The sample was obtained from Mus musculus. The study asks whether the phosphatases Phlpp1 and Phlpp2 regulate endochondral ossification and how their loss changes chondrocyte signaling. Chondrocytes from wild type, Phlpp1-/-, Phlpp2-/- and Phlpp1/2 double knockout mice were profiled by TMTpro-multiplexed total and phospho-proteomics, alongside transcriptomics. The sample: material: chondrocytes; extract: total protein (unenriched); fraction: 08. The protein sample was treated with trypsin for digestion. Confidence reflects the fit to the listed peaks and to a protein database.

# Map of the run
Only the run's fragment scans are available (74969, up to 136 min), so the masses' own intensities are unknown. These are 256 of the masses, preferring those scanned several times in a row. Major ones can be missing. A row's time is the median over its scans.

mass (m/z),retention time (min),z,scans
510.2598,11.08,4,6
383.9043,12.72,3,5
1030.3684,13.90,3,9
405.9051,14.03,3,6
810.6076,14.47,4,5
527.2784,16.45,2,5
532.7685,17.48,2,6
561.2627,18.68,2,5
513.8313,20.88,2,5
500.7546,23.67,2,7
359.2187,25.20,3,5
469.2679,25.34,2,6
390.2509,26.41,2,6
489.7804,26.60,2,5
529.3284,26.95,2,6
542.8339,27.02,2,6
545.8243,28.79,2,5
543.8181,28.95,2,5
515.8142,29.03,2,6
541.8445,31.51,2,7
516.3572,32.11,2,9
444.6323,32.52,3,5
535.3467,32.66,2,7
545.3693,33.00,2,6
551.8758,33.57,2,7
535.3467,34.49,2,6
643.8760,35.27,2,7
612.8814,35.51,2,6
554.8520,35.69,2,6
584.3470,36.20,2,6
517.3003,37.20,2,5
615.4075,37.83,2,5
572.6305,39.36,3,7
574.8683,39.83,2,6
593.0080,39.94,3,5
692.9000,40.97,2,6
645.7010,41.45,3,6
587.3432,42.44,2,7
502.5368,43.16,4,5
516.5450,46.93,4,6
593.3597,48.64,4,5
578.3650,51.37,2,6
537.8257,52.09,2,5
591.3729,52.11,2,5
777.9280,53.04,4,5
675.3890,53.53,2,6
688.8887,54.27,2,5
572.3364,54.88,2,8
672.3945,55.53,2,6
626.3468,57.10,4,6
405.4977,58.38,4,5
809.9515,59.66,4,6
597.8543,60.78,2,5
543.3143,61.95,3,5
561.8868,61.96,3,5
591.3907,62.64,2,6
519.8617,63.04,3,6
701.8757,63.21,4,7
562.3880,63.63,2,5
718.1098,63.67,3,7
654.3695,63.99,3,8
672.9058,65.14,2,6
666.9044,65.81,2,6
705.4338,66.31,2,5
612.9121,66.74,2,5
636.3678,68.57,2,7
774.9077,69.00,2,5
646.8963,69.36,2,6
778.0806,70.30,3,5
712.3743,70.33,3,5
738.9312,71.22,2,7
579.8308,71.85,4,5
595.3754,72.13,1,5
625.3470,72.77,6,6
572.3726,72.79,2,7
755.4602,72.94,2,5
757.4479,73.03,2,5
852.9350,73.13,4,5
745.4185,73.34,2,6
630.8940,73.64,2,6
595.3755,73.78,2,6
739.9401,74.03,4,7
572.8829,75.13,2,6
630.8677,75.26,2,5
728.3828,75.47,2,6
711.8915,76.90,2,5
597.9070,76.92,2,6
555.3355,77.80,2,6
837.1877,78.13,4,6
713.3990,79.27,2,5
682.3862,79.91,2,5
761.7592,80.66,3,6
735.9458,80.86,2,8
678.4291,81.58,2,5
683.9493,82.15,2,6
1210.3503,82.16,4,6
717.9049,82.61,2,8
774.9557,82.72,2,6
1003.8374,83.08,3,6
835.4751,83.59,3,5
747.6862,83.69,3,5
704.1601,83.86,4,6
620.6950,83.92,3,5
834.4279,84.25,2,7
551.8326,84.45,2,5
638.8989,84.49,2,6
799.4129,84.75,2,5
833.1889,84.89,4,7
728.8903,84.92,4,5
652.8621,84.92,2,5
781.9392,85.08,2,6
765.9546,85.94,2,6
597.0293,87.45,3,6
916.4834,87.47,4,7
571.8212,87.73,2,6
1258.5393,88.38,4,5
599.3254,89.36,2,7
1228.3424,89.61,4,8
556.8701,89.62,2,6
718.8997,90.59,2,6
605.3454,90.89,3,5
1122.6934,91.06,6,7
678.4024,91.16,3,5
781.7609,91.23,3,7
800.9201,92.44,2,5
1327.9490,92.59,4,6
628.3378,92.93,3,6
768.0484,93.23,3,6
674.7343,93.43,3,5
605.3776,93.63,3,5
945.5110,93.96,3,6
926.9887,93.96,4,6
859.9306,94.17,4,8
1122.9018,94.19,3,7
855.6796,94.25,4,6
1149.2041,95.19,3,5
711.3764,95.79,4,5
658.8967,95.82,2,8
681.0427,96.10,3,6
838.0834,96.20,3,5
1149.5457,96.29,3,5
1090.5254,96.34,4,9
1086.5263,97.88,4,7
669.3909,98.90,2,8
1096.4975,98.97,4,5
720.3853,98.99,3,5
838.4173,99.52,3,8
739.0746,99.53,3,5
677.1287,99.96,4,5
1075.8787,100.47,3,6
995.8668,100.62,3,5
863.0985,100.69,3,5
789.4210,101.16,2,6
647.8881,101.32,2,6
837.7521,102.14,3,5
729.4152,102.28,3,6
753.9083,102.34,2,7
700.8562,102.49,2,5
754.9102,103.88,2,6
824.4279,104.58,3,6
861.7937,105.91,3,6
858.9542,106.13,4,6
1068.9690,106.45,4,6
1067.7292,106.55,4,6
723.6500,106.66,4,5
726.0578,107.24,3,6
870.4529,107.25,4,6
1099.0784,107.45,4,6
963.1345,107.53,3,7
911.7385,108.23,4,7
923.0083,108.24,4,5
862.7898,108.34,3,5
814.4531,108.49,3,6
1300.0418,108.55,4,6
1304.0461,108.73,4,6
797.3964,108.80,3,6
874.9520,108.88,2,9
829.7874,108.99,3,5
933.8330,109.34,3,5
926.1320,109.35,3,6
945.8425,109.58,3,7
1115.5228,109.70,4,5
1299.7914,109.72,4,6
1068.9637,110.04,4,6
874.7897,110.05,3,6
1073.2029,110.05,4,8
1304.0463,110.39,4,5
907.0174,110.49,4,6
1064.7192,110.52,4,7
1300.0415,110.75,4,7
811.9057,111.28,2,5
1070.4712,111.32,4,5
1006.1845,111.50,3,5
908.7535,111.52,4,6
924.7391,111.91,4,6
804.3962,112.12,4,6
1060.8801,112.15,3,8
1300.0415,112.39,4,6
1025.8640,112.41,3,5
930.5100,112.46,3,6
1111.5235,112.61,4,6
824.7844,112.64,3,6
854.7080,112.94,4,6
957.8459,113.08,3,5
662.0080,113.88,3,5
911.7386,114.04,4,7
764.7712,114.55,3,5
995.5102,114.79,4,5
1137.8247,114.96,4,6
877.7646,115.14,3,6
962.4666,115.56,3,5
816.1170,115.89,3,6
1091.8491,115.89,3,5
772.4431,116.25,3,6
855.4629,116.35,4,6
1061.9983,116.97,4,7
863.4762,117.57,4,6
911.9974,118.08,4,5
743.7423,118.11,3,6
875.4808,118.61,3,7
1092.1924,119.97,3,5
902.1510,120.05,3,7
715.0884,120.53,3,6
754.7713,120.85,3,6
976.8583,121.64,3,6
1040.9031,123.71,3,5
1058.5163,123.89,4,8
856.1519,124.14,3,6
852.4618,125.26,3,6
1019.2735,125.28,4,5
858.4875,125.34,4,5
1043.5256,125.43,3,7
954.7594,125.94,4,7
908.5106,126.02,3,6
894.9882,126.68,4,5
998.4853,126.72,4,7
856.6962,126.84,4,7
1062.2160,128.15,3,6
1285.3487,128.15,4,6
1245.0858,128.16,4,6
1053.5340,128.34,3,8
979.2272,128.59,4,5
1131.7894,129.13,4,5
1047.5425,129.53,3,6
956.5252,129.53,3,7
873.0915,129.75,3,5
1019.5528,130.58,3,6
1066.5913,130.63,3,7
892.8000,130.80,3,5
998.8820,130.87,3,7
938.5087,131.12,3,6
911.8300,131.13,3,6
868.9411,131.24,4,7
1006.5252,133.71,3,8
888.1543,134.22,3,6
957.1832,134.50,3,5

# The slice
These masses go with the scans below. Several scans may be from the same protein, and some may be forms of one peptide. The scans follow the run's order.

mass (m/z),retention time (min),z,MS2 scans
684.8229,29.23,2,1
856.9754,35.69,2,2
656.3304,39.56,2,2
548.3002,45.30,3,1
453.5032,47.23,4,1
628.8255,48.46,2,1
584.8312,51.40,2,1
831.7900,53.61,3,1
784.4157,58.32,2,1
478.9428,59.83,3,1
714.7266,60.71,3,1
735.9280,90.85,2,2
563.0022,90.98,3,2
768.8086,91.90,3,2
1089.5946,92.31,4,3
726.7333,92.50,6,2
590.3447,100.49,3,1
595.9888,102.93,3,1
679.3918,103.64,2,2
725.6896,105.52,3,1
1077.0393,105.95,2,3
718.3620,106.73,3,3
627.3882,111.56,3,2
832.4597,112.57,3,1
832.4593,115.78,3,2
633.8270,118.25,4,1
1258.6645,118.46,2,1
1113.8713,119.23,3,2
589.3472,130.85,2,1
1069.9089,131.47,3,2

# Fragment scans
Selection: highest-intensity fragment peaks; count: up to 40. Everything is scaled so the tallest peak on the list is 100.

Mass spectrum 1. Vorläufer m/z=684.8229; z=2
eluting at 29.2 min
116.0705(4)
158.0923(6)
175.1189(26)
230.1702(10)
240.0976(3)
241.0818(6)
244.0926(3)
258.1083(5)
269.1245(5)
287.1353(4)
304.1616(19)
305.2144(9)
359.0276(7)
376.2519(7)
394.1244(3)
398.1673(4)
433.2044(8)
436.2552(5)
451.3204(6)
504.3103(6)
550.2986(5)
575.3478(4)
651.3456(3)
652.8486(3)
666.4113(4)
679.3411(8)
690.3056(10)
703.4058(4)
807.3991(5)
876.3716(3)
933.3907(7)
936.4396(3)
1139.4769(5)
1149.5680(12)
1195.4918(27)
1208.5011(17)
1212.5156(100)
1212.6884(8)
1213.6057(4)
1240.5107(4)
Leading candidate: [+304.2071]-MGGEQEEER [very high, 99%]
From: Nuclear migration protein nudC (Nudc, O35685)
Matched peaks: 175.12 y1 | 304.16 y2 | 433.20 y3 | 690.31 y5 | 876.37 y7 | 933.39 y8 | 436.26 b1 | 550.30 b3 | 679.34 b4 | 807.40 b5 | 936.44 b6 | 158.09 y1-NH3 | 287.14 y2-NH3 | 651.35 a4 | 244.09 internal-GGE | 305.21 cleaved tag

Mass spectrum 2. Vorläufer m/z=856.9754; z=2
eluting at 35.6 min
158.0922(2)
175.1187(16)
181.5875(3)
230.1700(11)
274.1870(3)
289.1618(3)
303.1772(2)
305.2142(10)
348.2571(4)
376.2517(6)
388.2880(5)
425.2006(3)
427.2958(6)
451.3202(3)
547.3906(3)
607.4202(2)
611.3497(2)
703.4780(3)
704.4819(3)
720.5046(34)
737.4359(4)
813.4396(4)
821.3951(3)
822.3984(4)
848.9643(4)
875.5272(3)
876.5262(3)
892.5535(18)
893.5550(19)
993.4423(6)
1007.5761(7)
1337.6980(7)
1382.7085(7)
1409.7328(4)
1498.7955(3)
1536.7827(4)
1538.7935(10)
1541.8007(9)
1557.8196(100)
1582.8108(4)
Leading candidate: [+304.2071]-ASNEDGDIK[+304.2071]R [very high, 99%]
From: SUMO-activating enzyme subunit 2 (Uba2, Q9Z1F9)
Matched peaks: 175.12 y1 | 607.42 y2 | 720.50 y3 | 892.55 y5 | 1007.58 y6 | 1337.70 y9 | 376.25 b1 | 821.40 b5 | 993.44 b7 | 158.09 y1-NH3 | 703.48 y3-NH3 | 875.53 y5-NH3 | 348.26 a1 | 305.21 cleaved tag | 876.53 y5-NH3+i | 893.56 y5+i

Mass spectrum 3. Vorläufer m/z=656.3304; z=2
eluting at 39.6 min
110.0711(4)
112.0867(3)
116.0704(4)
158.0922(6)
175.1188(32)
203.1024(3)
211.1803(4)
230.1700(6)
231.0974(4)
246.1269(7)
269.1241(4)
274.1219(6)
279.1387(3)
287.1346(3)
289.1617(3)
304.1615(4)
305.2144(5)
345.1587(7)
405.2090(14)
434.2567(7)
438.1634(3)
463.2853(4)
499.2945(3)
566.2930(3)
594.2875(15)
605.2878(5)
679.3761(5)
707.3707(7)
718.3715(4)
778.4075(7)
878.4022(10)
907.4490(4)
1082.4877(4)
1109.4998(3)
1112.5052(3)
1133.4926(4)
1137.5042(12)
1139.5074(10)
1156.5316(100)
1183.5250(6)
Leading candidate: [+304.2071]-EC[+57.0215]LAETER [very high, 99%]
From: Cyclin-dependent kinase 2-associated protein 1 (Cdk2ap1, O35207) (or a close relative)
Matched peaks: 175.12 y1 | 304.16 y2 | 405.21 y3 | 605.29 y5 | 718.37 y6 | 878.40 y7 | 434.26 b1 | 594.29 b2 | 707.37 b3 | 778.41 b4 | 907.45 b5 | 158.09 y1-NH3 | 287.13 y2-NH3 | 566.29 a2 | 679.38 a3 | 345.16 internal-C[+57.0215]LA | 112.09 immonium R-NH3 | 305.21 cleaved tag

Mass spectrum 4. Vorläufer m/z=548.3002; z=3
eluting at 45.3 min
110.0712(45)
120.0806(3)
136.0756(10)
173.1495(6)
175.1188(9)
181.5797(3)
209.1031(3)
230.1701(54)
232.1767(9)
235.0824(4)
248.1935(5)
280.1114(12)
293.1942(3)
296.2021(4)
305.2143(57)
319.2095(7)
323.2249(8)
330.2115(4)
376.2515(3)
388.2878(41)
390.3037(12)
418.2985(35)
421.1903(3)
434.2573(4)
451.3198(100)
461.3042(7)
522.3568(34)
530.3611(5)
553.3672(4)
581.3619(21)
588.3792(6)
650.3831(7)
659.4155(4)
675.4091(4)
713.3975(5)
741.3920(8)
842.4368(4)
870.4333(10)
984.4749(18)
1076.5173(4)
Leading candidate: [+304.2071]-LYC[+57.0215]ENHAK[+304.2071] [very high, 99%]
From: PDZ and LIM domain protein 4 (Pdlim4, P70271)
Matched peaks: 451.32 y1 | 522.36 y2 | 659.42 y3 | 330.21 y3^2 | 418.30 b1 | 581.36 b2 | 741.39 b3 | 870.43 b4 | 984.47 b5 | 390.30 a1 | 553.37 a2 | 713.40 a3 | 842.44 a4 | 209.10 internal-HA | 110.07 immonium H | 136.08 immonium Y | 305.21 cleaved tag

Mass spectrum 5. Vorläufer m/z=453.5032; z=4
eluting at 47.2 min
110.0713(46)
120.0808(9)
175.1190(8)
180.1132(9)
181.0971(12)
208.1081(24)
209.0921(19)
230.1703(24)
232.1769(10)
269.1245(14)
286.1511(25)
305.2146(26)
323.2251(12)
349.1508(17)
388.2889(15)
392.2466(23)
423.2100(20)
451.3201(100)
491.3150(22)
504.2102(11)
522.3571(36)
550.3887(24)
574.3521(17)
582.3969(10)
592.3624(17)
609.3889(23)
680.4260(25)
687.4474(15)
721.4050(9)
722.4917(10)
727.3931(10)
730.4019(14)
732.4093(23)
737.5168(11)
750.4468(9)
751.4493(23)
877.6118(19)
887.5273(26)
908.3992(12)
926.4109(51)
Leading candidate: ERHPGSFDVVHVK[+304.2071] [very high, 99%]
From: Small ribosomal subunit protein eS4 (Rps4x, P62702)
Matched peaks: 451.32 y1 | 550.39 y2 | 687.45 y3 | 286.15 b2 | 423.21 b3 | 926.41 b8 | 269.12 b2-NH3 | 908.40 b8-H2O | 504.21 internal-PGSFD | 110.07 immonium H | 120.08 immonium F | 305.21 cleaved tag

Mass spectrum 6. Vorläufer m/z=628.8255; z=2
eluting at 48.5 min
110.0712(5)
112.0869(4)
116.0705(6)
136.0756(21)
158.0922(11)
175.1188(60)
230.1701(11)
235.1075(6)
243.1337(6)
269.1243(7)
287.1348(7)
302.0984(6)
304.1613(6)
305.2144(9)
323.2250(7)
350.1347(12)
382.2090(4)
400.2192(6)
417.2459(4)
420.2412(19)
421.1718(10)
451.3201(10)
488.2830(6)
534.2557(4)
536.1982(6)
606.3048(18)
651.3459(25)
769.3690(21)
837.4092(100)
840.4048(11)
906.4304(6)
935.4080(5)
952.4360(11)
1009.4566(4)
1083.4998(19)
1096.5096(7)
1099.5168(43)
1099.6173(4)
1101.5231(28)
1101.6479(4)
Leading candidate: [+304.2071]-N[+0.9840]GEYALER [very high, 99%]
From: Sarcosine dehydrogenase, mitochondrial (Sardh, Q99LB7)
Matched peaks: 175.12 y1 | 304.16 y2 | 417.25 y3 | 488.28 y4 | 651.35 y5 | 837.41 y7 | 420.24 b1 | 606.30 b3 | 769.37 b4 | 840.40 b5 | 158.09 y1-NH3 | 287.13 y2-NH3 | 400.22 y3-NH3 | 235.11 internal-YA | 243.13 internal-LE | 350.13 internal-GEY | 421.17 internal-GEYA | 112.09 immonium R-NH3 | 136.08 immonium Y | 305.21 cleaved tag

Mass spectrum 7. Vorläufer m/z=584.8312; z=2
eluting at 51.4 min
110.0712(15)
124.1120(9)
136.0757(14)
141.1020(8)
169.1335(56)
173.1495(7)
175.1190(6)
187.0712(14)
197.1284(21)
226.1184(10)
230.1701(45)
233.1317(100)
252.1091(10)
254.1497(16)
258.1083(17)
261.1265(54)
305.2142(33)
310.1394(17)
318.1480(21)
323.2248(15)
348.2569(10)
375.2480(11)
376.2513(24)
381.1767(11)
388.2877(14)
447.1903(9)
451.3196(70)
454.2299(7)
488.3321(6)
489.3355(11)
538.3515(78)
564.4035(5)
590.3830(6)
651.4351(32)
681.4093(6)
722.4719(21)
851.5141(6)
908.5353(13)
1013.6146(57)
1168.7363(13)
Leading candidate: M[+15.9949]LGEALSK[+304.2071] [very high, 99%]
From: Prohibitin-2 (Phb2, O35129)
Matched peaks: 451.32 y1 | 538.35 y2 | 651.44 y3 | 722.47 y4 | 851.51 y5 | 908.54 y6 | 261.13 b2 | 318.15 b3 | 447.19 b4 | 197.13 b2-CH4SO | 254.15 b3-CH4SO | 454.23 b5-CH4SO | 233.13 a2 | 187.07 internal-GE | 258.11 internal-GEA | 305.21 cleaved tag

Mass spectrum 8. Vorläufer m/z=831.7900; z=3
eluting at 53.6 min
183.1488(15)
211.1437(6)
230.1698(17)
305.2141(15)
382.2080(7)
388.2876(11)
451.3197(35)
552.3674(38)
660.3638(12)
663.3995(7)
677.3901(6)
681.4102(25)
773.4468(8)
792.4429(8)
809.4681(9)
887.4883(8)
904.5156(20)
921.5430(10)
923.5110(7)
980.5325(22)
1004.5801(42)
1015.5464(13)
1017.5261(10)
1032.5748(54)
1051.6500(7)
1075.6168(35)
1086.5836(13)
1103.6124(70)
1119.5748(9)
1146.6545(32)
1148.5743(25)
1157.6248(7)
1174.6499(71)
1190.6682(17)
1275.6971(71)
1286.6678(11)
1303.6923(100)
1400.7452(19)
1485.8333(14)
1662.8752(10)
Leading candidate: [+304.2071]-RSELNQAAEPLGNQETK[+304.2071] [very high, 99%]
From: U3 small nucleolar RNA-associated protein 14 homolog A (Utp14a, Q640M1)
Matched peaks: 451.32 y1 | 552.37 y2 | 681.41 y3 | 809.47 y4 | 923.51 y5 | 980.53 y6 | 1190.67 y8 | 660.36 y9^2 | 677.39 b3 | 904.52 b5 | 1032.57 b6 | 1103.61 b7 | 1174.65 b8 | 1303.69 b9 | 1400.75 b10 | 663.40 y3-H2O | 792.44 y4-NH3 | 773.45 b4-NH3 | 887.49 b5-NH3 | 1015.55 b6-NH3 | 1086.58 b7-NH3 | 1157.62 b8-NH3 | 1286.67 b9-NH3 | 1004.58 a6 | 1075.62 a7 | 1146.65 a8 | 1275.70 a9 | 183.15 internal-PL-CO | 211.14 internal-PL | 382.21 internal-PLGN | 305.21 cleaved tag

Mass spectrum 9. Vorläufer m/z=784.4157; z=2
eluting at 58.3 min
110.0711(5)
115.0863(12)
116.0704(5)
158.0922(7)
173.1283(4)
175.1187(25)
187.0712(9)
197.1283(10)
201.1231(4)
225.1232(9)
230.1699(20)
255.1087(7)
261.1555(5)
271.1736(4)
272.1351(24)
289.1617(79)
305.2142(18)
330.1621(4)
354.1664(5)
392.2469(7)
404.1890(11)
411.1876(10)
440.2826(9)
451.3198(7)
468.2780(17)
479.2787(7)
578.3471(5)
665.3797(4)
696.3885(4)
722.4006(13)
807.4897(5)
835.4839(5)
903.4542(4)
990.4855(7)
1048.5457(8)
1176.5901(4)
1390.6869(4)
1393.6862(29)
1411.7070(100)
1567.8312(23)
Leading candidate: [+304.2071]-SSVSGISLEDNR [very high, 99%]
From: PDZ and LIM domain protein 4 (Pdlim4, P70271)
Matched peaks: 175.12 y1 | 289.16 y2 | 404.19 y3 | 903.45 y8 | 990.49 y9 | 1176.59 y11 | 392.25 b1 | 479.28 b2 | 578.35 b3 | 665.38 b4 | 722.40 b5 | 835.48 b6 | 158.09 y1-NH3 | 272.14 y2-NH3 | 807.49 a6 | 1567.83 precursor | 173.13 internal-IS-CO | 201.12 internal-IS | 305.21 cleaved tag

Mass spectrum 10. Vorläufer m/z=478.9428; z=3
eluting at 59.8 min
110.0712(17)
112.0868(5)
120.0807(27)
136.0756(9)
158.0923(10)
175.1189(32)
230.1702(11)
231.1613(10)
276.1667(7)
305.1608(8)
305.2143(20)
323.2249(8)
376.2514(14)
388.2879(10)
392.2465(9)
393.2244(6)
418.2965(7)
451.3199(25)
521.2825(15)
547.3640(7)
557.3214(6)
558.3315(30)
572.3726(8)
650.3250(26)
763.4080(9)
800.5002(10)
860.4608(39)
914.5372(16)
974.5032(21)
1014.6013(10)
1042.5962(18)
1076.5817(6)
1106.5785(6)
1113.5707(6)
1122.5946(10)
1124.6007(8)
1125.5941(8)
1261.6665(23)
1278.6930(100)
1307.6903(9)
Leading candidate: [+304.2071]-RNPLEQAFR [very high, 99%]
From: Fatty acyl-CoA reductase 1 (Far1, Q922J9)
Matched peaks: 175.12 y1 | 393.22 y3 | 521.28 y4 | 650.33 y5 | 763.41 y6 | 860.46 y7 | 974.50 y8 | 231.16 b1^2 | 914.54 b5 | 1042.60 b6 | 557.32 b7^2 | 158.09 y1-NH3 | 305.16 y2-NH3 | 558.33 b2-NH3 | 547.36 a2 | 1014.60 a6 | 112.09 immonium R-NH3 | 120.08 immonium F | 305.21 cleaved tag

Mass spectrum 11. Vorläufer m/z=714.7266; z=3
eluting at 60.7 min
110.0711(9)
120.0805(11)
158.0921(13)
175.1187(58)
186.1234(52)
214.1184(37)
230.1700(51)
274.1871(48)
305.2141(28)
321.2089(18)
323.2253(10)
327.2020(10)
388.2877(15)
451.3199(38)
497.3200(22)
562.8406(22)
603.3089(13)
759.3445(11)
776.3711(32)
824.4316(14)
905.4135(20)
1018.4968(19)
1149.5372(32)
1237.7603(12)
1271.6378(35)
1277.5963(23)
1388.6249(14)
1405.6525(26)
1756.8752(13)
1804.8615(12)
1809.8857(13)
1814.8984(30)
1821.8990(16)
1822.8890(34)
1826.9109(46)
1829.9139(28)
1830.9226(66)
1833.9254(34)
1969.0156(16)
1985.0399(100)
Leading candidate: [+304.2071]-K[+304.2071]QQMLENQMEVR [very high, 99%]
From: Spectrin beta chain, non-erythrocytic 1 (Sptbn1, Q62261)
Matched peaks: 175.12 y1 | 274.19 y2 | 776.37 y6 | 905.41 y7 | 1018.50 y8 | 1149.54 y9 | 1277.60 y10 | 1405.65 y11 | 497.32 b3^2 | 562.84 b4^2 | 1237.76 b5 | 158.09 y1-NH3 | 759.34 y6-NH3 | 1388.62 y11-NH3 | 305.21 cleaved tag

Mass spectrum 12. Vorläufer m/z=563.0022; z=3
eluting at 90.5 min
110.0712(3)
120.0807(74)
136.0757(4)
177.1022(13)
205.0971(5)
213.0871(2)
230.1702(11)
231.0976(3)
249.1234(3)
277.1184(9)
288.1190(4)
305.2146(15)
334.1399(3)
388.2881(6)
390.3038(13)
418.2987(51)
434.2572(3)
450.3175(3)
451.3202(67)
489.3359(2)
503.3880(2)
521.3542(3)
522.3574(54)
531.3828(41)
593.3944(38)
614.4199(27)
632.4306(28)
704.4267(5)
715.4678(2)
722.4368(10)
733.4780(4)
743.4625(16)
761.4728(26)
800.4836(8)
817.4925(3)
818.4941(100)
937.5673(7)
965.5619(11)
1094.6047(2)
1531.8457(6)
Leading candidate: [+304.2071]-IITEGFEAAK[+304.2071] [very high, 99%]
From: T-complex protein 1 subunit zeta (Cct6a, P80317)
Matched peaks: 451.32 y1 | 522.36 y2 | 593.39 y3 | 722.44 y4 | 418.30 b1 | 531.38 b2 | 632.43 b3 | 761.47 b4 | 818.49 b5 | 965.56 b6 | 1094.60 b7 | 704.43 y4-H2O | 614.42 b3-H2O | 743.46 b4-H2O | 800.48 b5-H2O | 390.30 a1 | 503.39 a2 | 733.48 a4 | 937.57 a6 | 177.10 internal-GF-CO | 205.10 internal-GF | 213.09 internal-TE-H2O | 231.10 internal-TE | 249.12 internal-FE-CO | 277.12 internal-FE | 288.12 internal-TEG | 334.14 internal-EGF | 120.08 immonium F | 305.21 cleaved tag

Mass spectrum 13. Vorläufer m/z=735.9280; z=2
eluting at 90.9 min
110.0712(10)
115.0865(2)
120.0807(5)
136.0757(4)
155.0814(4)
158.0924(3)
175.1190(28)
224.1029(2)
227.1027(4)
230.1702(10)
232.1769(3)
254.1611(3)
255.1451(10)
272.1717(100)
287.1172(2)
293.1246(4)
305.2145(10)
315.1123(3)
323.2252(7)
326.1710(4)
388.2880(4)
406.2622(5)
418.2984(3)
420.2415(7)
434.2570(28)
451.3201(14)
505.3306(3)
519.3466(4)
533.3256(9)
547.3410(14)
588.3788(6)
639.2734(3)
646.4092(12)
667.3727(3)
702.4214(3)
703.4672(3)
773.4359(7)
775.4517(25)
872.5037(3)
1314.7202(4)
Leading candidate: [+304.2071]-EIPEVLVDPR [very high, 99%]
From: Serine/threonine-protein kinase PLK1 (Plk1, Q07832)
Matched peaks: 175.12 y1 | 272.17 y2 | 434.26 b1 | 547.34 b2 | 773.44 b4 | 872.50 b5 | 158.09 y1-NH3 | 254.16 y2-H2O | 255.15 y2-NH3 | 406.26 a1 | 519.35 a2 | 227.10 internal-PE | 326.17 internal-PEV | 305.21 cleaved tag

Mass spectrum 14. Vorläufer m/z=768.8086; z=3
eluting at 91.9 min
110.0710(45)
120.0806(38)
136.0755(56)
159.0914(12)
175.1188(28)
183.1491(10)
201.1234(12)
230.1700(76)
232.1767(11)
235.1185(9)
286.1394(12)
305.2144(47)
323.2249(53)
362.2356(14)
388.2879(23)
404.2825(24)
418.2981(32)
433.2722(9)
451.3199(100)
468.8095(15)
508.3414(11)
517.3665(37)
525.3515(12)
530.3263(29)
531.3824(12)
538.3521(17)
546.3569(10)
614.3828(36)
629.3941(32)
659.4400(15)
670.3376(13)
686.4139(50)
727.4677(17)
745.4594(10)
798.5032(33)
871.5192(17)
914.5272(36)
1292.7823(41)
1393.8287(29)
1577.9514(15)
Leading candidate: [+304.2071]-K[+304.2071]QALQDTLALYK[+304.2071] [very high, 98%]
From: Spectrin beta chain, non-erythrocytic 1 (Sptbn1, Q62261)
Matched peaks: 451.32 y1 | 614.38 y2 | 727.47 y3 | 798.50 y4 | 468.81 b3^2 | 525.35 b4^2 | 1292.78 b6 | 1393.83 b7 | 1577.95 b9 | 136.08 immonium Y | 305.21 cleaved tag

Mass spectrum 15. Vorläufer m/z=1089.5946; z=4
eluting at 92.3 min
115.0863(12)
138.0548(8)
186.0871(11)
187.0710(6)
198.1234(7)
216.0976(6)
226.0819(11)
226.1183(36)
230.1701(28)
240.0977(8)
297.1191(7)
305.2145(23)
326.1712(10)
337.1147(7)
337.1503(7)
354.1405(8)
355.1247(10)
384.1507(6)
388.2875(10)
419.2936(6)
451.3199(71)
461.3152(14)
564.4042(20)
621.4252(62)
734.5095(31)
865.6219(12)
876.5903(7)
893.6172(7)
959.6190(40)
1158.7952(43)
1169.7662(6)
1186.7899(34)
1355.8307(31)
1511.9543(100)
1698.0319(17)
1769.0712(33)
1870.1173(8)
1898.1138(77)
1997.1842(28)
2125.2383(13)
Leading candidate: [+304.2071]-RK[+304.2071]PPVPLDWAEVQSQGEANADQQNEPQLGLK[+304.2071] [high, 90%]
From: SUMO-activating enzyme subunit 2 (Uba2, Q9Z1F9)
Matched peaks: 451.32 y1 | 564.40 y2 | 621.43 y3 | 734.51 y4 | 959.62 y6 | 461.32 b1 | 893.62 b2 | 1186.79 b5 | 1511.95 b8 | 1698.03 b9 | 1769.07 b10 | 1898.11 b11 | 1997.18 b12 | 2125.24 b13 | 876.59 b2-NH3 | 1169.77 b5-NH3 | 865.62 a2 | 1158.80 a5 | 1870.12 a11 | 186.09 internal-QG | 187.07 internal-GE | 198.12 internal-PQ-CO | 216.10 internal-QS | 226.12 internal-PQ | 326.17 internal-PLD | 305.21 cleaved tag

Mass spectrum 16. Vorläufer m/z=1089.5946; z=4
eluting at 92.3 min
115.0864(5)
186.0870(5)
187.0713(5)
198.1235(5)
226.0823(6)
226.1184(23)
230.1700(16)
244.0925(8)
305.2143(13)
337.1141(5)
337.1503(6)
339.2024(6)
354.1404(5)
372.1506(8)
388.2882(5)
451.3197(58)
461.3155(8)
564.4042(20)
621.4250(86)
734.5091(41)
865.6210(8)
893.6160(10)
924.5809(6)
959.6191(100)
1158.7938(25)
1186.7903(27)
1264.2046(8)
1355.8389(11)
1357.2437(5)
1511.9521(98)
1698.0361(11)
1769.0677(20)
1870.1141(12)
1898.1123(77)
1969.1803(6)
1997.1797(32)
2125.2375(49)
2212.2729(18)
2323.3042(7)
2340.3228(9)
The same precursor as scan 15 and at about the same time. The peaks in common include scan 15's b11, b12, b13, y1, y2, y3, y4 and y6.
Leading candidate: [+304.2071]-RK[+304.2071]PPVPLDWAEVQSQGEANADQQNEPQLGLK[+304.2071] [very high, 99%]
From: SUMO-activating enzyme subunit 2 (Uba2, Q9Z1F9)
Matched peaks: 451.32 y1 | 564.40 y2 | 621.43 y3 | 734.51 y4 | 959.62 y6 | 461.32 b1 | 893.62 b2 | 1186.79 b5 | 1511.95 b8 | 1698.04 b9 | 1769.07 b10 | 1898.11 b11 | 1997.18 b12 | 2125.24 b13 | 2212.27 b14 | 2340.32 b15 | 2323.30 b15-NH3 | 865.62 a2 | 1158.79 a5 | 1870.11 a11 | 1969.18 a12 | 186.09 internal-QG | 187.07 internal-GE | 198.12 internal-PQ-CO | 226.12 internal-PQ | 244.09 internal-DQ | 339.20 internal-PQL | 372.15 internal-DQQ | 305.21 cleaved tag

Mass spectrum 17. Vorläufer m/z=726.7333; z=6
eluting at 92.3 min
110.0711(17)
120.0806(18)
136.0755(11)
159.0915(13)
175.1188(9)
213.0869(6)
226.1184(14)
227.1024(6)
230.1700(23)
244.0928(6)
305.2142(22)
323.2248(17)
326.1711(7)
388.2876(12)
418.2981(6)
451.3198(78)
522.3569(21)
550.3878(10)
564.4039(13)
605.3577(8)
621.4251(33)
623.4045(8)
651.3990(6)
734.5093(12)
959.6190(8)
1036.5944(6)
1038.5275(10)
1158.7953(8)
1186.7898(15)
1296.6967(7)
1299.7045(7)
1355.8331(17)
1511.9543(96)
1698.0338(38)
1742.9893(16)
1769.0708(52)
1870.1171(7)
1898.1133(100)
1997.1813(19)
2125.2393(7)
Same neutral mass as scan 15, in a different charge state and at about the same time. Recurring here: that scan's b11, b12, b13, y1, y2, y3, y4 and y6.
Leading candidate: [+304.2071]-RK[+304.2071]PPVPLDWAEVQSQGEANADQQNEPQLGLK[+304.2071] [high, 90%]
From: SUMO-activating enzyme subunit 2 (Uba2, Q9Z1F9)
Matched peaks: 451.32 y1 | 564.40 y2 | 621.43 y3 | 734.51 y4 | 959.62 y6 | 1186.79 b5 | 1511.95 b8 | 1698.03 b9 | 1769.07 b10 | 1898.11 b11 | 1997.18 b12 | 2125.24 b13 | 1158.80 a5 | 1870.12 a11 | 226.12 internal-PQ | 227.10 internal-EP | 244.09 internal-DQ | 326.17 internal-PLD | 159.09 immonium W | 305.21 cleaved tag

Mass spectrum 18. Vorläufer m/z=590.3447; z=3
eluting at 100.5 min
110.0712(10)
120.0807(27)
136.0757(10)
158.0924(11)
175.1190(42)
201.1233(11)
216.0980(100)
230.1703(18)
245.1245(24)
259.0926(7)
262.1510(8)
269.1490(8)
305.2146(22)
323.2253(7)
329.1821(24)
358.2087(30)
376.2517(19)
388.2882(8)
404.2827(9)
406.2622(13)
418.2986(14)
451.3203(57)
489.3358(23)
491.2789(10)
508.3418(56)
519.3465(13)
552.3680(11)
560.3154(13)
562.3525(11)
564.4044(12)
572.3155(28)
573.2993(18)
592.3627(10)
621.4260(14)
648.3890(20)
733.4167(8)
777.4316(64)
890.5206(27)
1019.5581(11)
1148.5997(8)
Leading candidate: [+304.2071]-TLEELEELGK[+304.2071] [very high, 99%]
From: U3 small nucleolar RNA-associated protein 14 homolog A (Utp14a, Q640M1)
Matched peaks: 451.32 y1 | 508.34 y2 | 621.43 y3 | 406.26 b1 | 519.35 b2 | 648.39 b3 | 777.43 b4 | 890.52 b5 | 1019.56 b6 | 1148.60 b7 | 305.21 cleaved tag

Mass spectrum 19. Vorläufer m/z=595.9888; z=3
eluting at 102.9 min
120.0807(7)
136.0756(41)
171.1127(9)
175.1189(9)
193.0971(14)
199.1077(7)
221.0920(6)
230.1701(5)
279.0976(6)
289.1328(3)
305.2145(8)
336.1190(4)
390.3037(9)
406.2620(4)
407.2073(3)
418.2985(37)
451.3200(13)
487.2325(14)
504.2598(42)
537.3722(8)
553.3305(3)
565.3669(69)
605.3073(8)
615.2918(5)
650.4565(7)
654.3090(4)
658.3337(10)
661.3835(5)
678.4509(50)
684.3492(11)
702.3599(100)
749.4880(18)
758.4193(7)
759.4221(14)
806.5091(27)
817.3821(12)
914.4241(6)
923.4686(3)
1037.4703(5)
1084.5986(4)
Leading candidate: [+304.2071]-LFLAGYDPTPTMR [very high, 99%]
From: Vacuolar protein sorting-associated protein 26A (Vps26a, P40336)
Matched peaks: 175.12 y1 | 407.21 y3 | 504.26 y4 | 605.31 y5 | 702.36 y6 | 817.38 y7 | 1037.47 y9 | 418.30 b1 | 565.37 b2 | 678.45 b3 | 749.49 b4 | 806.51 b5 | 1084.60 b7 | 289.13 y2-NH3 | 487.23 y4-NH3 | 684.35 y6-H2O | 390.30 a1 | 537.37 a2 | 650.46 a3 | 171.11 internal-PT-CO | 193.10 internal-GY-CO | 199.11 internal-PT | 221.09 internal-GY | 279.10 internal-YD | 336.12 internal-GYD | 120.08 immonium F | 136.08 immonium Y | 305.21 cleaved tag

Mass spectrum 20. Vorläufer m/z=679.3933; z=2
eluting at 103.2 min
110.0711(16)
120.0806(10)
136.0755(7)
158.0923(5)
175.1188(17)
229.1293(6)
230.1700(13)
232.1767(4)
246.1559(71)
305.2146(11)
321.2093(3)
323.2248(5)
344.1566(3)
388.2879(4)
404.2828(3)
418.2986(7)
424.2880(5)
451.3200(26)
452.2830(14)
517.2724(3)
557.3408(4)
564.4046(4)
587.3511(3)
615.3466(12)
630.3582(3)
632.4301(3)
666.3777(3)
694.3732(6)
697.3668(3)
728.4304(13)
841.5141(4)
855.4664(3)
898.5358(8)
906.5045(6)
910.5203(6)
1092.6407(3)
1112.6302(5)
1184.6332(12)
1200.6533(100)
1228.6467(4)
Leading candidate: [+304.2071]-FYLLGVDAR [very high, 99%]
From: Sarcosine dehydrogenase, mitochondrial (Sardh, Q99LB7)
Matched peaks: 175.12 y1 | 246.16 y2 | 517.27 y5 | 630.36 y6 | 906.50 y8 | 452.28 b1 | 615.35 b2 | 728.43 b3 | 841.51 b4 | 898.54 b5 | 1112.63 b7 | 158.09 y1-NH3 | 229.13 y2-NH3 | 344.16 y3-NH3 | 424.29 a1 | 587.35 a2 | 120.08 immonium F | 136.08 immonium Y | 305.21 cleaved tag

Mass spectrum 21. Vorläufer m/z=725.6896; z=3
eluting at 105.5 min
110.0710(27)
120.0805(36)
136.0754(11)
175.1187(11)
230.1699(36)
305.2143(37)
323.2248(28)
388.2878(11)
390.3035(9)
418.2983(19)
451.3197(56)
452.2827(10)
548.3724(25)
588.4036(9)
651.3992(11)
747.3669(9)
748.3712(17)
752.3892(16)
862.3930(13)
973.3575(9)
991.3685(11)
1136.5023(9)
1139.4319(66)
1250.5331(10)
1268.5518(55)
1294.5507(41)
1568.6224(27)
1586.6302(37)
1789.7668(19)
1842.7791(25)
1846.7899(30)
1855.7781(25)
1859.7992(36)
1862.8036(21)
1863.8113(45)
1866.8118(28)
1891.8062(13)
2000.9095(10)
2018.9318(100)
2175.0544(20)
Leading candidate: [+304.2071]-FNADEFEDMVAEK[+304.2071] with a sodium ion in place of a proton (+21.982 Da); the site is not settled [low, 40%]
From: Large ribosomal subunit protein uL16 (Rpl10, Q6ZWV3), if the peptide is right
Matched peaks: 451.32 y1 | 651.40 y3 | 862.39 y12^2 | 452.28 b1 | 752.39 b4 | 1294.55 b8 | 2175.05 precursor | 120.08 immonium F | 305.21 cleaved tag

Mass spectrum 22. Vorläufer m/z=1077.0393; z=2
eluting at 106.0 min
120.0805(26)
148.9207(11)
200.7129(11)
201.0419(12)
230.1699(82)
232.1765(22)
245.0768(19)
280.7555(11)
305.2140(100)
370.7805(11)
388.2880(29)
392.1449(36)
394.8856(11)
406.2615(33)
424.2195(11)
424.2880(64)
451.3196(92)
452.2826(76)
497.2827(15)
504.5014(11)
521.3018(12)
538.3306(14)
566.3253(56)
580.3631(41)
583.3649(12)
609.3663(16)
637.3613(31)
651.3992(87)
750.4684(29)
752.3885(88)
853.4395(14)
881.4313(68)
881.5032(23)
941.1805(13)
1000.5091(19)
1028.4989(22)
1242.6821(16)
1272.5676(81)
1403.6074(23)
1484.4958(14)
Leading candidate: [+304.2071]-FNADEFEDMVAEK[+304.2071] [very high, 99%]
From: Large ribosomal subunit protein uL16 (Rpl10, Q6ZWV3)
Matched peaks: 451.32 y1 | 580.36 y2 | 651.40 y3 | 750.47 y4 | 881.50 y5 | 452.28 b1 | 566.33 b2 | 637.36 b3 | 752.39 b4 | 881.43 b5 | 1028.50 b6 | 1272.57 b8 | 1403.61 b9 | 424.29 a1 | 538.33 a2 | 609.37 a3 | 853.44 a5 | 1000.51 a6 | 245.08 internal-DE | 392.14 internal-DEF | 120.08 immonium F | 305.21 cleaved tag

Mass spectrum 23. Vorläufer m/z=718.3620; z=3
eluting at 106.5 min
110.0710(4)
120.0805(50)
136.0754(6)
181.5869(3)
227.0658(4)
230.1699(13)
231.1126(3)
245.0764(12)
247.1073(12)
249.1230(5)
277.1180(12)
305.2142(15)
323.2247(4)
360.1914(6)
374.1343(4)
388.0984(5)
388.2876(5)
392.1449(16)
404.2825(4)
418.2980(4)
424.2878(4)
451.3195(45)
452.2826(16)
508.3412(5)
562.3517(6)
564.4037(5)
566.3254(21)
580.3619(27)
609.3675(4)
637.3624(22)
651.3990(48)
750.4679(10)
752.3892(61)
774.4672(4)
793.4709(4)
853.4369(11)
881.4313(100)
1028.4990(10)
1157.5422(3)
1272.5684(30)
The same neutral mass as scan 22, at another charge. Shared peaks include scan 22's b4, b5, b6, b8, y1, y2, y3 and y4.
Leading candidate: [+304.2071]-FNADEFEDMVAEK[+304.2071] [very high, 99%]
From: Large ribosomal subunit protein uL16 (Rpl10, Q6ZWV3)
Matched peaks: 451.32 y1 | 580.36 y2 | 651.40 y3 | 750.47 y4 | 452.28 b1 | 566.33 b2 | 637.36 b3 | 752.39 b4 | 881.43 b5 | 1028.50 b6 | 1157.54 b7 | 1272.57 b8 | 562.35 y2-H2O | 424.29 a1 | 609.37 a3 | 853.44 a5 | 227.07 internal-DE-H2O | 245.08 internal-DE | 249.12 internal-EF-CO | 277.12 internal-EF | 374.13 internal-DEF-H2O | 392.14 internal-DEF | 120.08 immonium F | 305.21 cleaved tag

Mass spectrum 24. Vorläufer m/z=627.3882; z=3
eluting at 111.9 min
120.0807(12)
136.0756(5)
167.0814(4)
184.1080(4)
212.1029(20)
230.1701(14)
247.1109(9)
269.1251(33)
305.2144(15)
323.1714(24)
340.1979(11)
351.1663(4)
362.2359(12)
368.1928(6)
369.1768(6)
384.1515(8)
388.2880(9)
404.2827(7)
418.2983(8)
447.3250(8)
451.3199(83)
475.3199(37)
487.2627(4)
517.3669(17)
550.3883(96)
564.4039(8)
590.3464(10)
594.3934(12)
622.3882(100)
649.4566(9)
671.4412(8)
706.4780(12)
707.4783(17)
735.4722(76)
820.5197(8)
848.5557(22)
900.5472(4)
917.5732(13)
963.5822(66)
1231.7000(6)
Leading candidate: [+304.2071]-GLFIIDPNGVVK[+304.2071] [very high, 99%]
From: Thioredoxin-dependent peroxide reductase, mitochondrial (Prdx3, P20108)
Matched peaks: 451.32 y1 | 550.39 y2 | 649.46 y3 | 706.48 y4 | 820.52 y5 | 917.57 y6 | 362.24 b1 | 475.32 b2 | 622.39 b3 | 735.47 b4 | 848.56 b5 | 963.58 b6 | 1231.70 b9 | 900.55 y6-NH3 | 447.33 a2 | 594.39 a3 | 707.48 a4 | 184.11 internal-PN-CO | 212.10 internal-PN | 269.13 internal-PNG | 368.19 internal-PNGV | 384.15 internal-DPNG | 120.08 immonium F | 305.21 cleaved tag

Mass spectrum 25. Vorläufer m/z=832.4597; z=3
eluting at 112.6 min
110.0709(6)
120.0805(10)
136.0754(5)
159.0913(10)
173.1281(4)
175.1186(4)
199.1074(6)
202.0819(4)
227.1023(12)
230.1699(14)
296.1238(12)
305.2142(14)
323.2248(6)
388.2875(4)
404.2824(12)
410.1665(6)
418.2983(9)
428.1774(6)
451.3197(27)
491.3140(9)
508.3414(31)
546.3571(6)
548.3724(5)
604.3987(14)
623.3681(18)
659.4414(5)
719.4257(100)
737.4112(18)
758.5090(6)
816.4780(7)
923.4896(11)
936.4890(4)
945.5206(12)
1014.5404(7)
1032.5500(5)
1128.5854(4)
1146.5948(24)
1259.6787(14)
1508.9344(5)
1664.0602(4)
Leading candidate: [+304.2071]-VSIDPESNIISIWNN[+0.9840]GK[+304.2071] [very high, 99%]
From: DNA topoisomerase 2-beta (Top2b, Q64511)
Matched peaks: 451.32 y1 | 508.34 y2 | 623.37 y3 | 737.41 y4 | 923.49 y5 | 404.28 b1 | 491.31 b2 | 604.40 b3 | 719.43 b4 | 816.48 b5 | 945.52 b6 | 1032.55 b7 | 1146.59 b8 | 1259.68 b9 | 1014.54 b7-H2O | 1128.59 b8-H2O | 199.11 internal-PE-CO | 202.08 internal-SN | 227.10 internal-PE | 428.18 internal-PESN | 159.09 immonium W | 305.21 cleaved tag

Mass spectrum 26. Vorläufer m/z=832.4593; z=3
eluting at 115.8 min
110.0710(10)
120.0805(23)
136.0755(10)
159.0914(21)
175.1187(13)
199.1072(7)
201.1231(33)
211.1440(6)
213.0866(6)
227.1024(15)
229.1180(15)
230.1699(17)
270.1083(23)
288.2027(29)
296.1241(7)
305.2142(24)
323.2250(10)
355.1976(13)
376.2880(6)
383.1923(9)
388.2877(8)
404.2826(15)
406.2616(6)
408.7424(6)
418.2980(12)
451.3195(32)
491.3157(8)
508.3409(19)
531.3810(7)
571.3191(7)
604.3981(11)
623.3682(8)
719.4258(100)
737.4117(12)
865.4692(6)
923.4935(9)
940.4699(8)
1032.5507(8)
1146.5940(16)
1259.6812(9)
Same precursor as scan 25, but 3 min later. The peaks in common include scan 25's b7, b8, b9, y1, y2, y3, y4 and y5.
Leading candidate: [+304.2071]-VSIDPESNIISIWNN[+0.9840]GK[+304.2071] [very high, 99%]
From: DNA topoisomerase 2-beta (Top2b, Q64511)
Matched peaks: 451.32 y1 | 508.34 y2 | 623.37 y3 | 737.41 y4 | 923.49 y5 | 404.28 b1 | 491.32 b2 | 604.40 b3 | 719.43 b4 | 1032.55 b7 | 1146.59 b8 | 1259.68 b9 | 376.29 a1 | 199.11 internal-PE-CO | 201.12 internal-SI | 213.09 internal-DP | 227.10 internal-PE | 229.12 internal-ID | 159.09 immonium W | 305.21 cleaved tag

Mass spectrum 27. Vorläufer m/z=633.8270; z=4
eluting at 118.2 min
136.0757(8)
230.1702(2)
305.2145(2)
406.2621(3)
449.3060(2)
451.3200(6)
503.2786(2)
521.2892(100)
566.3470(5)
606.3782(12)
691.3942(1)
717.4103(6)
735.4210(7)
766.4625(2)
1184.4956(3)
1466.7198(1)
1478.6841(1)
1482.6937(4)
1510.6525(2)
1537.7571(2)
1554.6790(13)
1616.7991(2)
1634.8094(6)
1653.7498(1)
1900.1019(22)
Leading candidate: [+304.2071]-TDITYPAGFMDVISIDK[+304.2071], carrying a calcium ion in place of two protons (+37.947 Da) at an undetermined site [high, 90%]
From: Small ribosomal subunit protein eS4 (Rps4x, P62702)
Matched peaks: 451.32 y1 | 566.35 y2 | 766.46 y4 | 1466.72 y10 | 1537.76 y11 | 1634.81 y12 | 406.26 b1 | 521.29 b2 | 735.42 b4 | 1554.68 b11 | 1653.75 b12 | 1616.80 y12-H2O | 503.28 b2-H2O | 717.41 b4-H2O | 606.38 a3 | 136.08 immonium Y | 305.21 cleaved tag

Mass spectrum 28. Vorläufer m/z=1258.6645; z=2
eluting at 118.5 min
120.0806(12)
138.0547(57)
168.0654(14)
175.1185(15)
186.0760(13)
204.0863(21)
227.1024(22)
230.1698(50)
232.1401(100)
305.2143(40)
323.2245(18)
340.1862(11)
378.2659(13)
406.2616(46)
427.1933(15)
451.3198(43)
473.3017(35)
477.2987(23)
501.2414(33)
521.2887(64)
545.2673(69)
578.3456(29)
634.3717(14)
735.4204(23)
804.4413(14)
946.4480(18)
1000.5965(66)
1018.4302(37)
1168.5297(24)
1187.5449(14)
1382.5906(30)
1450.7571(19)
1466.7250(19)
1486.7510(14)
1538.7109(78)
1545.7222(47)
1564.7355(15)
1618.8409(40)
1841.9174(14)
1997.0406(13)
Against scan 27, the neutral mass is about 15.96 Da lighter. Recurring here: that scan's b1, b2, b4 and y1. Moved by the same mass: that scan's y10 to 1450.76, y12 to 1618.84.
Leading candidate: [+304.2071]-TDITYPAGFMDVISIDK[+304.2071] and a sodium ion in place of a proton (+21.982 Da), position not fixed by the fragments [high, 90%]
From: Small ribosomal subunit protein eS4 (Rps4x, P62702)
Matched peaks: 451.32 y1 | 1000.60 y6 | 1450.76 y10 | 1618.84 y12 | 406.26 b1 | 521.29 b2 | 634.37 b3 | 735.42 b4 | 378.27 a1 | 120.08 immonium F | 305.21 cleaved tag

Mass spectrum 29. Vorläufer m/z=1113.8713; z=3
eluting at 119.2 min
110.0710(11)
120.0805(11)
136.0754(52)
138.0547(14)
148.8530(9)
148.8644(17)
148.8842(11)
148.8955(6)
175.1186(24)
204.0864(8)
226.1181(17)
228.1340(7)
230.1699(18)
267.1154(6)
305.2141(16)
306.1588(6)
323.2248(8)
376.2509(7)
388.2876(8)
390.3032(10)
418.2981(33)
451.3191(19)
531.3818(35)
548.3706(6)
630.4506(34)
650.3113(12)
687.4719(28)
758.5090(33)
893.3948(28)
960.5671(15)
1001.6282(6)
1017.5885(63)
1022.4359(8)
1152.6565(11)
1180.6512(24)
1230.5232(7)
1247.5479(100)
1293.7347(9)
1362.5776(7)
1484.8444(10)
Leading candidate: [+304.2071]-LLVGASDGYLYMYNLDPQEGGEC[+57.0215]ALMR [very high, 99%]
From: WD repeat domain phosphoinositide-interacting protein 2 (Wipi2, Q80W47)
Matched peaks: 175.12 y1 | 306.16 y2 | 650.31 y5 | 893.39 y8 | 1022.44 y9 | 1247.55 y11 | 1362.58 y12 | 418.30 b1 | 531.38 b2 | 630.45 b3 | 687.47 b4 | 758.51 b5 | 960.57 b7 | 1017.59 b8 | 1180.65 b9 | 1293.73 b10 | 1230.52 y11-NH3 | 390.30 a1 | 1152.66 a9 | 226.12 internal-PQ | 228.13 internal-NL | 136.08 immonium Y | 305.21 cleaved tag

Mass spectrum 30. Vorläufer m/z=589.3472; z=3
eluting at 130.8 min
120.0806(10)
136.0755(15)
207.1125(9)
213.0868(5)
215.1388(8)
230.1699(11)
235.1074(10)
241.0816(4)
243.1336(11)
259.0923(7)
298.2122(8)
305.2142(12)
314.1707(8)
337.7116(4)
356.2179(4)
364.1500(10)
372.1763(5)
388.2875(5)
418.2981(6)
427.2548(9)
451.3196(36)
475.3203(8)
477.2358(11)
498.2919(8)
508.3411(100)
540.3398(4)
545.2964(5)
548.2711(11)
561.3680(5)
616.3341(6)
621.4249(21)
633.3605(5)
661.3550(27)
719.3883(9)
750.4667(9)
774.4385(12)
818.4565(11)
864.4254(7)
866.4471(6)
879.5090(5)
Leading candidate: YAELLAIIEELGK[+304.2071] [very high, 99%]
From: Cyclin-dependent kinase 2-associated protein 1 (Cdk2ap1, O35207)
Matched peaks: 451.32 y1 | 508.34 y2 | 621.42 y3 | 750.47 y4 | 879.51 y5 | 235.11 b2 | 364.15 b3 | 477.24 b4 | 661.36 b6 | 774.44 b7 | 207.11 a2 | 633.36 a6 | 215.14 internal-EL-CO | 241.08 internal-EE-H2O | 243.13 internal-EL | 259.09 internal-EE | 298.21 internal-LLA | 314.17 internal-AEL | 356.22 internal-ELL | 372.18 internal-IEE | 427.25 internal-AELL | 136.08 immonium Y | 305.21 cleaved tag

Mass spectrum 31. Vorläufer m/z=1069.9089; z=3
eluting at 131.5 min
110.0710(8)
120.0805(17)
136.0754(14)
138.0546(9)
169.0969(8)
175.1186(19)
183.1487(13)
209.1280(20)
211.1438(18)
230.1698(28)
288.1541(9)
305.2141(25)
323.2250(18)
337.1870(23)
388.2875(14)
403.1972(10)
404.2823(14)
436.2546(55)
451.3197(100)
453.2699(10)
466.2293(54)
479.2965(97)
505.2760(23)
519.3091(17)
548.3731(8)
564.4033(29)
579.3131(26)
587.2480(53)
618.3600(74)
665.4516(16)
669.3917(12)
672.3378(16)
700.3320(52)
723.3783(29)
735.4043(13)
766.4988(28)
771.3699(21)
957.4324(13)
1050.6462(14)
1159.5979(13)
Leading candidate: [+304.2071]-MC[+47.9847]LAADVPLIESGTAGYLGQVTTIK[+304.2071] [low, 40%]
From: SUMO-activating enzyme subunit 2 (Uba2, Q9Z1F9), if the peptide is right
Matched peaks: 451.32 y1 | 564.40 y2 | 665.45 y3 | 766.50 y4 | 1050.65 y7 | 436.25 b1 | 587.25 b2 | 700.33 b3 | 771.37 b4 | 957.43 b6 | 672.34 a3 | 453.27 internal-PLIE | 136.08 immonium Y | 305.21 cleaved tag

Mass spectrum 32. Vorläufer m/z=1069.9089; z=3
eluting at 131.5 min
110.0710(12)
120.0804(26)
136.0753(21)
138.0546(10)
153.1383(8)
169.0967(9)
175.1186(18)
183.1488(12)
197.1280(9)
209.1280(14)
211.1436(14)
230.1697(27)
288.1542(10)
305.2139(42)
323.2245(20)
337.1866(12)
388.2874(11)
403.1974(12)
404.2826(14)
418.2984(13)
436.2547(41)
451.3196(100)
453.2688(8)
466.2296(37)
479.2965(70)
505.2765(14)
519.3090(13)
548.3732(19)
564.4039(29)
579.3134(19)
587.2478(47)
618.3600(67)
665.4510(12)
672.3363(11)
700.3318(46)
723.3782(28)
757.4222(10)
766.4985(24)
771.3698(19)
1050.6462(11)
Leading candidate: [+304.2071]-MC[+47.9847]LAADVPLIESGTAGYLGQVTTIK[+304.2071] [low, 40%]
From: SUMO-activating enzyme subunit 2 (Uba2, Q9Z1F9), if the peptide is right
Matched peaks: 451.32 y1 | 564.40 y2 | 665.45 y3 | 766.50 y4 | 1050.65 y7 | 436.25 b1 | 587.25 b2 | 700.33 b3 | 771.37 b4 | 672.34 a3 | 453.27 internal-PLIE | 136.08 immonium Y | 305.21 cleaved tag

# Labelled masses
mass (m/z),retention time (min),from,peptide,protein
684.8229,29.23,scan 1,[+304.2071]-MGGEQEEER,Nudc
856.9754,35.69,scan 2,[+304.2071]-ASNEDGDIK[+304.2071]R,Uba2
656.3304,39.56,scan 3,[+304.2071]-EC[+57.0215]LAETER,Cdk2ap1 (or a close relative)
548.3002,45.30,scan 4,[+304.2071]-LYC[+57.0215]ENHAK[+304.2071],Pdlim4
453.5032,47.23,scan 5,ERHPGSFDVVHVK[+304.2071],Rps4x
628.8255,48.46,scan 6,[+304.2071]-N[+0.9840]GEYALER,Sardh
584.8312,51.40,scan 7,M[+15.9949]LGEALSK[+304.2071],Phb2
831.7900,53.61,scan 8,[+304.2071]-RSELNQAAEPLGNQETK[+304.2071],Utp14a
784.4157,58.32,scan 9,[+304.2071]-SSVSGISLEDNR,Pdlim4
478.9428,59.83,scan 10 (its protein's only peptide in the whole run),[+304.2071]-RNPLEQAFR,Far1 (rests on one peptide)
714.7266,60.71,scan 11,[+304.2071]-K[+304.2071]QQMLENQMEVR,Sptbn1
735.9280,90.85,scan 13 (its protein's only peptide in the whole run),[+304.2071]-EIPEVLVDPR,Plk1 (rests on one peptide)
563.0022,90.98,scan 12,[+304.2071]-IITEGFEAAK[+304.2071],Cct6a
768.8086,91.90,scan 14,[+304.2071]-K[+304.2071]QALQDTLALYK[+304.2071],Sptbn1
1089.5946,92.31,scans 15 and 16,[+304.2071]-RK[+304.2071]PPVPLDWAEVQSQGEANADQQNEPQLGLK[+304.2071],Uba2
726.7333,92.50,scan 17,[+304.2071]-RK[+304.2071]PPVPLDWAEVQSQGEANADQQNEPQLGLK[+304.2071],Uba2
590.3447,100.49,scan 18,[+304.2071]-TLEELEELGK[+304.2071],Utp14a
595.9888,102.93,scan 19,[+304.2071]-LFLAGYDPTPTMR,Vps26a
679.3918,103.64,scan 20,[+304.2071]-FYLLGVDAR,Sardh
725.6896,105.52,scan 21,[+304.2071]-FNADEFEDMVAEK[+304.2071] with a sodium ion in place of a proton (+21.982 Da) (unlocalised) (only a guess),"Rpl10, if the peptide is right"
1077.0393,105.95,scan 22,[+304.2071]-FNADEFEDMVAEK[+304.2071],Rpl10
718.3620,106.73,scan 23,[+304.2071]-FNADEFEDMVAEK[+304.2071],Rpl10
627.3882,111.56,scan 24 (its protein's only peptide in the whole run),[+304.2071]-GLFIIDPNGVVK[+304.2071],Prdx3 (rests on one peptide)
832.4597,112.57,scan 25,[+304.2071]-VSIDPESNIISIWNN[+0.9840]GK[+304.2071],Top2b
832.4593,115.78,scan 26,[+304.2071]-VSIDPESNIISIWNN[+0.9840]GK[+304.2071],Top2b
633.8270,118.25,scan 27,[+304.2071]-TDITYPAGFMDVISIDK[+304.2071] + a calcium ion in place of two protons (+37.947 Da) (site open),Rps4x
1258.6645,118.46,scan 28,[+304.2071]-TDITYPAGFMDVISIDK[+304.2071] with a sodium ion in place of a proton (+21.982 Da); the site is not settled,Rps4x
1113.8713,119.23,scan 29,[+304.2071]-LLVGASDGYLYMYNLDPQEGGEC[+57.0215]ALMR,Wipi2
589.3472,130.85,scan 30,YAELLAIIEELGK[+304.2071],Cdk2ap1
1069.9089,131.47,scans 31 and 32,[+304.2071]-MC[+47.9847]LAADVPLIESGTAGYLGQVTTIK[+304.2071] (only a guess),"Uba2, if the peptide is right"

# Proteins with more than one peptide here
- Scans 2, 15, 16 and 17: 2 peptides of SUMO-activating enzyme subunit 2 (Uba2, Q9Z1F9). These scans cover residues 228-237 and 276-306 of its 638 residues. Scans 31 and 32 may belong here too.
- Scans 3 and 30: 2 peptides of Cyclin-dependent kinase 2-associated protein 1 (Cdk2ap1, O35207). These scans cover residues 62-74 and 103-110 of its 114 residues. 1 of the peptides could also come from a close relative.
- Scans 4 and 9: 2 peptides of PDZ and LIM domain protein 4 (Pdlim4, P70271). These scans cover residues 118-129 and 300-307 of its 330 residues.
- Scans 5, 27 and 28: 2 peptides of Small ribosomal subunit protein eS4 (Rps4x, P62702). These scans cover residues 78-94 and 199-211 of its 263 residues.
- Scans 6 and 20: 2 peptides of Sarcosine dehydrogenase, mitochondrial (Sardh, Q99LB7). These scans cover residues 580-588 and 886-893 of its 919 residues.
- Scans 8 and 18: 2 peptides of U3 small nucleolar RNA-associated protein 14 homolog A (Utp14a, Q640M1). These scans cover residues 431-447 and 509-518 of its 767 residues.
- Scans 11 and 14: 2 peptides of Spectrin beta chain, non-erythrocytic 1 (Sptbn1, Q62261). These scans cover residues 842-853 and 1421-1432 of its 2363 residues.